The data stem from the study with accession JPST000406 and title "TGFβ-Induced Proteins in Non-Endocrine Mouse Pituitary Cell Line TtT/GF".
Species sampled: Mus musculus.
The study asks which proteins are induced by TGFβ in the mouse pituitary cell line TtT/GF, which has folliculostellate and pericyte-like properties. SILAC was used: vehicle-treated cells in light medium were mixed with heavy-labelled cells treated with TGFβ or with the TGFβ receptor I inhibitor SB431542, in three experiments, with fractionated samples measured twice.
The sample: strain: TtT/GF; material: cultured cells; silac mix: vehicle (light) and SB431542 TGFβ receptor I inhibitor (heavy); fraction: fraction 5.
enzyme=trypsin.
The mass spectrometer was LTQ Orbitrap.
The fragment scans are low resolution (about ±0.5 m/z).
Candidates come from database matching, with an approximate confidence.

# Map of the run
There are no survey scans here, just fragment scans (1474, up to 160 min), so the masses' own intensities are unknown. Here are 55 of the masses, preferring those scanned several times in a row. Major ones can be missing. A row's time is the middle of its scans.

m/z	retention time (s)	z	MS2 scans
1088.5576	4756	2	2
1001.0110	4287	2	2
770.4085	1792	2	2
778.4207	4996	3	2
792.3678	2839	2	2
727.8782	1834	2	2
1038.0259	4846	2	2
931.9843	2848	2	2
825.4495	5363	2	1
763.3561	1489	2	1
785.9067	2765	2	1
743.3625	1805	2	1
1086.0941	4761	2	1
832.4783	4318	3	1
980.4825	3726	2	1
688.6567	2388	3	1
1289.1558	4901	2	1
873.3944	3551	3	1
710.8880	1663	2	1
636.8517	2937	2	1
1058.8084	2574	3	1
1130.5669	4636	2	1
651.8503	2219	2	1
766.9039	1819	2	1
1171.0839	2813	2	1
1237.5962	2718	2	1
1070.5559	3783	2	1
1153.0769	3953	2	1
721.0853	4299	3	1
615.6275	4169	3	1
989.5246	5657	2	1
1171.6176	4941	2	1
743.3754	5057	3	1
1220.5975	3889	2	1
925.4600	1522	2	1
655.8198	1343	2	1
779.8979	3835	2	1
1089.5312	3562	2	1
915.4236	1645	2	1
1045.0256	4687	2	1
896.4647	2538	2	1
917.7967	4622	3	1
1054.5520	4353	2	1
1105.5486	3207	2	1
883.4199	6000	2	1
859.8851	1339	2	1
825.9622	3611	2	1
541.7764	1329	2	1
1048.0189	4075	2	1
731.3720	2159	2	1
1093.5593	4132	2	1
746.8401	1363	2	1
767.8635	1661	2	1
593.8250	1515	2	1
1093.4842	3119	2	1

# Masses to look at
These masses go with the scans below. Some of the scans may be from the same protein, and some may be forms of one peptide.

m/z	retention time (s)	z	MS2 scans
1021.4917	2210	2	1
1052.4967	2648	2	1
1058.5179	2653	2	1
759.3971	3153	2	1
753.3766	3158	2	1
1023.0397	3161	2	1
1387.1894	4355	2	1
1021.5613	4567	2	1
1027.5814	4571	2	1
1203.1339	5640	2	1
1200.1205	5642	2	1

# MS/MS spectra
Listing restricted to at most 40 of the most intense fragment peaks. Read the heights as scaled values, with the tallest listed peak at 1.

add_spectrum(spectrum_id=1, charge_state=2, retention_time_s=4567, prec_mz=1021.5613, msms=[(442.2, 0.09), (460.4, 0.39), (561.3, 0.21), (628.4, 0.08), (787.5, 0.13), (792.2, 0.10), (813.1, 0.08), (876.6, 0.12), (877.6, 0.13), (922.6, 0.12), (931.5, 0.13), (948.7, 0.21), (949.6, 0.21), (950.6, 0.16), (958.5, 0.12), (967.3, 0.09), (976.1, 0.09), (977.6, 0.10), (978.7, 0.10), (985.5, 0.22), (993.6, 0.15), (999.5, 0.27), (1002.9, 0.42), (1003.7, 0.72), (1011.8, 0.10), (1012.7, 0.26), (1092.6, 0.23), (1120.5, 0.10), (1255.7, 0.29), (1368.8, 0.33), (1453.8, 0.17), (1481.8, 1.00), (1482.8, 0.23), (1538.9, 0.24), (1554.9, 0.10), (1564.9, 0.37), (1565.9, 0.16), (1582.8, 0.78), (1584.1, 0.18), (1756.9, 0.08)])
Ranking: {"REPLPSLEAVYLITPSEK": "99%"}
Source protein: Syntaxin-binding protein 1 (Stxbp1, O08599)
Fragment assignments:
- y4-H2O, 442.2
- y4, 460.4
- y5, 561.3
- b11++, 628.4
- y7, 787.5
- b14++, 792.2
- b8, 922.6
- b17++, 948.7
- y8, 950.6
- b9, 993.6
- prec-H2O++, 1012.7
- b10, 1092.6
- y10, 1120.5
- b11, 1255.7
- b12, 1368.8
- a13, 1453.8
- b13, 1481.8
- b13 13C, 1482.8
- a14, 1554.9
- b14-H2O, 1564.9
- b14, 1582.8
- y16, 1756.9

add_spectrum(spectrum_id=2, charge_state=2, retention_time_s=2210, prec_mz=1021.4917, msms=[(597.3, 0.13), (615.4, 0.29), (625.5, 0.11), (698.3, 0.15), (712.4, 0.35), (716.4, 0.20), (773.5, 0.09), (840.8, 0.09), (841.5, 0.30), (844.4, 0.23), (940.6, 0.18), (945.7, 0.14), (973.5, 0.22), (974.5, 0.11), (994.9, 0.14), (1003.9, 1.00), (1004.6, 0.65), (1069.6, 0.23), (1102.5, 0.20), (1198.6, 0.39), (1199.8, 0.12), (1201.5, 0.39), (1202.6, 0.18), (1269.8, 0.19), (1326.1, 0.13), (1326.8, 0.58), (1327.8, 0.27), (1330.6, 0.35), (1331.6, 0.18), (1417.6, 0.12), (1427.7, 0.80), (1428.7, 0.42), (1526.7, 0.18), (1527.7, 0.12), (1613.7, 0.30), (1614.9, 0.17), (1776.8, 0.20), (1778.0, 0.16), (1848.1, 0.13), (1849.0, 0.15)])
Ranking: {"GHAYSVTGAEEVESSGSLQK[+6.0201]": "99%"}
Source protein: Calpain-2 catalytic subunit (Capn2, O08529)
Fragment assignments:
- b6-H2O, 597.3
- b6, 615.4
- y6, 625.5
- b7-H2O, 698.3
- y7, 712.4
- b7, 716.4
- b8, 773.5
- y8, 841.5
- b9, 844.4
- y9, 940.6
- b19++, 945.7
- b10, 973.5
- b10 13C, 974.5
- y10, 1069.6
- b11, 1102.5
- y11, 1198.6
- y11 13C, 1199.8
- b12, 1201.5
- b12 13C, 1202.6
- y12, 1269.8
- y13, 1326.8
- y13 13C, 1327.8
- b13, 1330.6
- b13 13C, 1331.6
- b14, 1417.6
- y14, 1427.7
- y14 13C, 1428.7
- y15, 1526.7
- y15 13C, 1527.7
- y16, 1613.7
- y16 13C, 1614.9
- y17, 1776.8
- y17 13C, 1778.0
- y18, 1848.1
- y18 13C, 1849.0

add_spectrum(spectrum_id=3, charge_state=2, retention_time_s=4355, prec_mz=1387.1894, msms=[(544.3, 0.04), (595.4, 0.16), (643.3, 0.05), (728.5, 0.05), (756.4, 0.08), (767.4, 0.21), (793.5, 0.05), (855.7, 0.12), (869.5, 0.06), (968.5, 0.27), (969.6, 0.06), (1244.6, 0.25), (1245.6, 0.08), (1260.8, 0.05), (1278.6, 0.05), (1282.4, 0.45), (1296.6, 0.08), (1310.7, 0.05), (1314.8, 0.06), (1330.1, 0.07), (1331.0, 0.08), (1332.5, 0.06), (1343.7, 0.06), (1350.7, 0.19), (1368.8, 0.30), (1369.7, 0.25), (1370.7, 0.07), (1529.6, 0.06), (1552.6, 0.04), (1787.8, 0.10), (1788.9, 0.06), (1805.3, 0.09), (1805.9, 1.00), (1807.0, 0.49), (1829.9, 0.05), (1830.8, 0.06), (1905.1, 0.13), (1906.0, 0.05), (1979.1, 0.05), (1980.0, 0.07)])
Ranking: {"LPPGEYVLVPSTFEPHKDGDFC[+57.0215]IR": "90%"}
Source protein: Calpain-2 catalytic subunit (Capn2, O08529)
Fragment assignments:
- y4, 595.4
- a7, 728.5
- b7, 756.4
- y6, 767.4
- b8, 869.5
- b9, 968.5
- b9 13C, 969.6
- y10, 1244.6
- y10 13C, 1245.6
- y22++, 1282.4
- y15-H2O, 1787.8
- y15, 1805.9
- y15 13C, 1807.0
- a18, 1979.1

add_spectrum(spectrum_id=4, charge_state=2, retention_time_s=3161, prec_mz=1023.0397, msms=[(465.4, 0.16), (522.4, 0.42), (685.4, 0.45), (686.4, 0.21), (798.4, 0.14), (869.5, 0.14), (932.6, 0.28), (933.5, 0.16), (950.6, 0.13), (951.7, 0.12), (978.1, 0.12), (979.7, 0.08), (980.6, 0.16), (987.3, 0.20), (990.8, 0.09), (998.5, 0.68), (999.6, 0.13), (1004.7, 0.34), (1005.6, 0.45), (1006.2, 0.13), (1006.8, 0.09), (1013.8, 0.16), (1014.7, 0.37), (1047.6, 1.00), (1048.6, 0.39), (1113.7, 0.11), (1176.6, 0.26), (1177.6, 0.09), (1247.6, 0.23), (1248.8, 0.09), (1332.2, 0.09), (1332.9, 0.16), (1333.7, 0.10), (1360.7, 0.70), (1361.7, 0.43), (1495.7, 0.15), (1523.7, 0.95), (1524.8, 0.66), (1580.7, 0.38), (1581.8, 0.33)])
Ranking: {"VFLR[+6.0201]PSPEDEAIYGPNTK[+6.0201]": "90%"}
Source protein: Tight junction protein 2 (Tjp2, Q9Z0U1)
Fragment assignments:
- y4, 465.4
- b4 or y5, 522.4
- y6, 685.4
- y6 13C, 686.4
- y7, 798.4
- y8, 869.5
- b8, 932.6
- b8 13C, 933.5
- y9-H2O, 980.6
- y9, 998.5
- y9 13C, 999.6
- b9, 1047.6
- b9 13C, 1048.6
- y10, 1113.7
- b10, 1176.6
- b10 13C, 1177.6
- b11, 1247.6
- b11 13C, 1248.8
- b12, 1360.7
- b12 13C, 1361.7
- y14, 1523.7
- y14 13C, 1524.8
- b14, 1580.7
- b14 13C, 1581.8

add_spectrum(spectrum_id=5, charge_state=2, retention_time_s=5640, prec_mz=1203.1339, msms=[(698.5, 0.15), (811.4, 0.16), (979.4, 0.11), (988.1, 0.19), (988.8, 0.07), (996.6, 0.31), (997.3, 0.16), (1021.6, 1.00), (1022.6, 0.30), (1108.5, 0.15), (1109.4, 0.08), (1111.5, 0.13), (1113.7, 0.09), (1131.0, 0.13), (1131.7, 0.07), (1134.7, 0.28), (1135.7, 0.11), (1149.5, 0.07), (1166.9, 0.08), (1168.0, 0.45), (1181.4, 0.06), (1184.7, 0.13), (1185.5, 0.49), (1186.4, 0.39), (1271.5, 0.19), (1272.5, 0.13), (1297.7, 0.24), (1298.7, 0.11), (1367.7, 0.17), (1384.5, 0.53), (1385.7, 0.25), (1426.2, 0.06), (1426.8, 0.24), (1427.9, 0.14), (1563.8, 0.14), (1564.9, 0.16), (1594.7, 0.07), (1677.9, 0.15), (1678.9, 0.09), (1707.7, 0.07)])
Ranking: {"IANDNSLNHEYLPILGLAEFR[+6.0201]": "99%"}
Source protein: Aspartate aminotransferase, cytoplasmic (Got1, P05201)
Fragment assignments:
- y6, 698.5
- y7, 811.4
- b9, 979.4
- y17++, 996.6
- y9, 1021.6
- y9 13C, 1022.6
- b10, 1108.5
- b10 13C, 1109.4
- y19++, 1111.5
- y10, 1134.7
- y10 13C, 1135.7
- b11, 1271.5
- b11 13C, 1272.5
- y11, 1297.7
- y11 13C, 1298.7
- b12, 1384.5
- b12 13C, 1385.7
- y12, 1426.8
- y12 13C, 1427.9
- y13, 1563.8
- y13 13C, 1564.9
- b14, 1594.7
- y14, 1677.9
- y14 13C, 1678.9
- b15, 1707.7

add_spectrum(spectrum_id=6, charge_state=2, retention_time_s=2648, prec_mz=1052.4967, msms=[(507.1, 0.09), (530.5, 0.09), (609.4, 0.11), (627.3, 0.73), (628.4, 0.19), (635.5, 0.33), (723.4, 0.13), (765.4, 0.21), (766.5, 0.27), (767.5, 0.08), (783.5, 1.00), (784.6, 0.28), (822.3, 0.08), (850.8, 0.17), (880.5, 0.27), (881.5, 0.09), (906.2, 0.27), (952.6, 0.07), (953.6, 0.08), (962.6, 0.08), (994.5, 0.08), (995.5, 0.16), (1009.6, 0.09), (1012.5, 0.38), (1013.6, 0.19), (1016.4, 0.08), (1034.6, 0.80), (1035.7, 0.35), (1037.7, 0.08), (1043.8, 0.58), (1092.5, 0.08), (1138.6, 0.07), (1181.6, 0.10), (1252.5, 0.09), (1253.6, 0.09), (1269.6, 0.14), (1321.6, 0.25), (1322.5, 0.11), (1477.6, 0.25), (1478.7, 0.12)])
Ranking: {"YLQGMLEAGEGGDRPGSGGPR": "90%"}
Source protein: PDZ and LIM domain protein 4 (Pdlim4, P70271)
Fragment assignments:
- y11++, 507.1
- y7, 627.3
- y7 13C, 628.4
- y14++, 635.5
- y8-H2O, 765.4
- y8-NH3, 766.5
- y8-NH3 13C, 767.5
- y8, 783.5
- y8 13C, 784.6
- y9-H2O, 880.5
- y9-H2O 13C, 881.5
- y11-H2O, 994.5
- y11-NH3, 995.5
- y11, 1012.5
- y11 13C, 1013.6
- prec-H2O++, 1043.8
- b10, 1092.5
- y13-NH3, 1181.6
- y14-NH3, 1252.5
- y14-NH3 13C, 1253.6
- y14, 1269.6
- b13, 1321.6
- b13 13C, 1322.5
- b14, 1477.6
- b14 13C, 1478.7

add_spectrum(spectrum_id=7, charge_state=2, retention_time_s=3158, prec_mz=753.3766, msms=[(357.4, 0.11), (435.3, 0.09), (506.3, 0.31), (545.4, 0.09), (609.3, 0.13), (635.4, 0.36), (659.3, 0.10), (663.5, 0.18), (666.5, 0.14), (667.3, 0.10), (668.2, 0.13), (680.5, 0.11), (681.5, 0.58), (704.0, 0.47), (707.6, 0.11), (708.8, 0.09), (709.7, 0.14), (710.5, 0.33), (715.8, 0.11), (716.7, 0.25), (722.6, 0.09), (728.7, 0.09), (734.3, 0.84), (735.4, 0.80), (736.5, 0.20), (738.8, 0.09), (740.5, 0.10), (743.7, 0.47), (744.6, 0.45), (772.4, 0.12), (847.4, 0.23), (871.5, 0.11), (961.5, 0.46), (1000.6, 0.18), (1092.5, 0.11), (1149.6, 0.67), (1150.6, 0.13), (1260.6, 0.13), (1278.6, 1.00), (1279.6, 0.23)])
Ranking: {"VKEGMNIVEAMER": "99%"}
Source protein: Peptidyl-prolyl cis-trans isomerase A (Ppia, P17742)
Fragment assignments:
- y3, 435.3
- y4, 506.3
- b5, 545.4
- y5, 635.4
- b6, 659.3
- b12++, 666.5
- y12++, 704.0
- y6, 734.3
- b7, 772.4
- y7, 847.4
- b8, 871.5
- y8, 961.5
- b9, 1000.6
- y9, 1092.5
- y10, 1149.6
- y10 13C, 1150.6
- y11-H2O, 1260.6
- y11, 1278.6
- y11 13C, 1279.6

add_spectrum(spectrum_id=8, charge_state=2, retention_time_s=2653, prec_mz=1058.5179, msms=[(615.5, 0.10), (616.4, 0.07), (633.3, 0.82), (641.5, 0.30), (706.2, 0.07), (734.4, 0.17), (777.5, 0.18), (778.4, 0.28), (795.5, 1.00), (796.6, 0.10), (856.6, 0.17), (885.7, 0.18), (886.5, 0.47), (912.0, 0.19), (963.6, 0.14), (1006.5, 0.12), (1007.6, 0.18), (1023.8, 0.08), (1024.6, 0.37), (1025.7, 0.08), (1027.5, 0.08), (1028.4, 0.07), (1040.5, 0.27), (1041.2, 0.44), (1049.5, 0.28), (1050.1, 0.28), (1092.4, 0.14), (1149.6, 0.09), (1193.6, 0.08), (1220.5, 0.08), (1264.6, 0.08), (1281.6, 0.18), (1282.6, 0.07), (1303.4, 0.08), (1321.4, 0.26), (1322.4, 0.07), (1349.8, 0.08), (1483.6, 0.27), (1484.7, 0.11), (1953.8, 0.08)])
Compared with scan 6, the neutral mass is about 12.04 Da heavier. Recurring here: scan 6's b10 and b13. Moved by the same mass, divided by the ion's charge: that scan's y8 to 795.5, y11 to 1024.6, y14 to 1281.6, y14++ to 641.5.
Ranking: {"YLQGMLEAGEGGDR[+6.0201]PGSGGPR[+6.0201]": "90%"}
Source protein: PDZ and LIM domain protein 4 (Pdlim4, P70271)
Fragment assignments:
- y7, 633.3
- y14++, 641.5
- b6, 706.2
- y8-H2O, 777.5
- y8-NH3, 778.4
- y8, 795.5
- y8 13C, 796.6
- y18++, 856.6
- b9, 963.6
- y11-H2O, 1006.5
- y11-NH3, 1007.6
- y11, 1024.6
- y11 13C, 1025.7
- prec-H2O++, 1049.5
- b10, 1092.4
- b11, 1149.6
- y13-NH3, 1193.6
- y14-NH3, 1264.6
- y14, 1281.6
- y14 13C, 1282.6
- b13-H2O, 1303.4
- b13, 1321.4
- b13 13C, 1322.4
- b14, 1483.6
- b14 13C, 1484.7

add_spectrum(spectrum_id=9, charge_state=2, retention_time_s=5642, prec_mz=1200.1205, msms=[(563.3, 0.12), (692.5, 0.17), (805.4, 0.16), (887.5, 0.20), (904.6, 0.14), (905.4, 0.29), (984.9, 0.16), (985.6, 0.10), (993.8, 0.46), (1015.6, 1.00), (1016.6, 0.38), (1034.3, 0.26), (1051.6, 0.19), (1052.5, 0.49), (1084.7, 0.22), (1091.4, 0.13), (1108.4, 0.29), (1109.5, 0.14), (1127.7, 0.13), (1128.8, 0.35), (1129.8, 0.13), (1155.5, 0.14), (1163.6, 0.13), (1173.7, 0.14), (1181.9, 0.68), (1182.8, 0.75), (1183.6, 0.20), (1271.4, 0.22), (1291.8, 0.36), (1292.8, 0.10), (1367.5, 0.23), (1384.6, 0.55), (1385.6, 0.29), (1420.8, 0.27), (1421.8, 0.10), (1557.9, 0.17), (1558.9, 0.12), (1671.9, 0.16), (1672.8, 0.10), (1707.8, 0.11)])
Relative to scan 5, this peptide measures about 6.03 Da lighter. The peaks in common include that scan's b11, b12 and b15. Shifted by that mass: that scan's y6 to 692.5, y7 to 805.4, y9 to 1015.6, y10 to 1128.8, y11 to 1291.8.
Ranking: {"IANDNSLNHEYLPILGLAEFR": "90%"}
Source protein: Aspartate aminotransferase, cytoplasmic (Got1, P05201)
Fragment assignments:
- y6, 692.5
- y7, 805.4
- y17++, 993.8
- y9, 1015.6
- y9 13C, 1016.6
- b10-NH3, 1091.4
- b10 or y19++, 1108.4
- y10, 1128.8
- y10 13C, 1129.8
- b11, 1271.4
- y11, 1291.8
- y11 13C, 1292.8
- b12-NH3, 1367.5
- b12, 1384.6
- b12 13C, 1385.6
- y12, 1420.8
- y12 13C, 1421.8
- y13, 1557.9
- y13 13C, 1558.9
- y14, 1671.9
- y14 13C, 1672.8
- b15, 1707.8

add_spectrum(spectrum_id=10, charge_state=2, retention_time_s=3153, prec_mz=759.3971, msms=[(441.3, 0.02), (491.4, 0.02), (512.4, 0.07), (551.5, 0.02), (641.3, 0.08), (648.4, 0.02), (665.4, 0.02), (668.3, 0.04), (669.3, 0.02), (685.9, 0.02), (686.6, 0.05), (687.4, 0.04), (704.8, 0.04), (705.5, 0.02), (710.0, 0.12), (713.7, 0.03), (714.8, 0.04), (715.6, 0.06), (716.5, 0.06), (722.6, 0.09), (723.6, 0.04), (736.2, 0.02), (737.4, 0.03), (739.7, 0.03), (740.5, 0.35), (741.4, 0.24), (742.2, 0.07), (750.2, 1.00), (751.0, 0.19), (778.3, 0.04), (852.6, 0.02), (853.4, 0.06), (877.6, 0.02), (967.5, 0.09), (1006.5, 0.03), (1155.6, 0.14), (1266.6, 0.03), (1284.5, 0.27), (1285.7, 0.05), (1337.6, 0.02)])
Ranking: {"VK[+6.0201]EGMNIVEAMER[+6.0201]": "99%"}
Source protein: Peptidyl-prolyl cis-trans isomerase A (Ppia, P17742)
Fragment assignments:
- y3, 441.3
- y4, 512.4
- y5, 641.3
- b6-NH3, 648.4
- b6, 665.4
- y12++, 710.0
- y6, 740.5
- prec-H2O++, 750.2
- b7, 778.3
- y7, 853.4
- b8, 877.6
- y8, 967.5
- b9, 1006.5
- y10, 1155.6
- y11-H2O, 1266.6
- y11, 1284.5
- y11 13C, 1285.7
- b12, 1337.6

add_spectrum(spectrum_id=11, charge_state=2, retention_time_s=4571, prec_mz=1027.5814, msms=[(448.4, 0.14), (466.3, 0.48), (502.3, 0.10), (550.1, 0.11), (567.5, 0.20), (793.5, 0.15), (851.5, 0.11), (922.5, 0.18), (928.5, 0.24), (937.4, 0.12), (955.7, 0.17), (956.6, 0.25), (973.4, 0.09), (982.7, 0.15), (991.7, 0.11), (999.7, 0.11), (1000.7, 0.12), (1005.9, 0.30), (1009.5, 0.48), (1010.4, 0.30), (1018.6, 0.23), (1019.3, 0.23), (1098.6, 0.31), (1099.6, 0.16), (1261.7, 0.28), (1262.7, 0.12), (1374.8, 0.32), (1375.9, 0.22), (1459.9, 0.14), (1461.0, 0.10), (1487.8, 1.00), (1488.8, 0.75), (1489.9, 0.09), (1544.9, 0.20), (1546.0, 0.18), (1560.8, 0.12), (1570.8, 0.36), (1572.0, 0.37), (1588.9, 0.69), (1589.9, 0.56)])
Ranking: {"R[+6.0201]EPLPSLEAVYLITPSEK[+6.0201]": "90%"}
Source protein: Syntaxin-binding protein 1 (Stxbp1, O08599)
Fragment assignments:
- y4, 466.3
- b4, 502.3
- b10++, 550.1
- y7, 793.5
- b8, 928.5
- y8, 956.6
- b9, 999.7
- prec-H2O++, 1018.6
- b10, 1098.6
- b10 13C, 1099.6
- b11, 1261.7
- b11 13C, 1262.7
- b12, 1374.8
- b12 13C, 1375.9
- b13, 1487.8
- b13 13C, 1488.8
- b14-H2O, 1570.8
- b14-H2O 13C, 1572.0
- b14, 1588.9
- b14 13C, 1589.9

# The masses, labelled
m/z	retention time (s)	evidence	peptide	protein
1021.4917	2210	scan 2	GHAYSVTGAEEVESSGSLQK[+6.0201]	Capn2
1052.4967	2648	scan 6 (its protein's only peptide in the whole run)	YLQGMLEAGEGGDRPGSGGPR	Pdlim4 (rests on one peptide)
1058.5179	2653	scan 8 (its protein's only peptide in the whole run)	YLQGMLEAGEGGDR[+6.0201]PGSGGPR[+6.0201]	Pdlim4 (rests on one peptide)
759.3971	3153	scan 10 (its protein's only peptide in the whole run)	VK[+6.0201]EGMNIVEAMER[+6.0201]	Ppia (rests on one peptide)
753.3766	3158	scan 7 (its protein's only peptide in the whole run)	VKEGMNIVEAMER	Ppia (rests on one peptide)
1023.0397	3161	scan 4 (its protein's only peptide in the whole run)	VFLR[+6.0201]PSPEDEAIYGPNTK[+6.0201]	Tjp2 (rests on one peptide)
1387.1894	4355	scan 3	LPPGEYVLVPSTFEPHKDGDFC[+57.0215]IR	Capn2
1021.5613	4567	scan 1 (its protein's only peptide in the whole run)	REPLPSLEAVYLITPSEK	Stxbp1 (rests on one peptide)
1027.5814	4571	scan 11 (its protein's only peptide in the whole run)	R[+6.0201]EPLPSLEAVYLITPSEK[+6.0201]	Stxbp1 (rests on one peptide)
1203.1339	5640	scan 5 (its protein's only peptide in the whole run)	IANDNSLNHEYLPILGLAEFR[+6.0201]	Got1 (rests on one peptide)
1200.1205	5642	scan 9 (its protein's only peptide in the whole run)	IANDNSLNHEYLPILGLAEFR	Got1 (rests on one peptide)

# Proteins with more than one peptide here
- Scans 2 and 3: 2 peptides of Calpain-2 catalytic subunit (Capn2, O08529). These scans cover residues 261-280 and 477-500 of its 700 residues.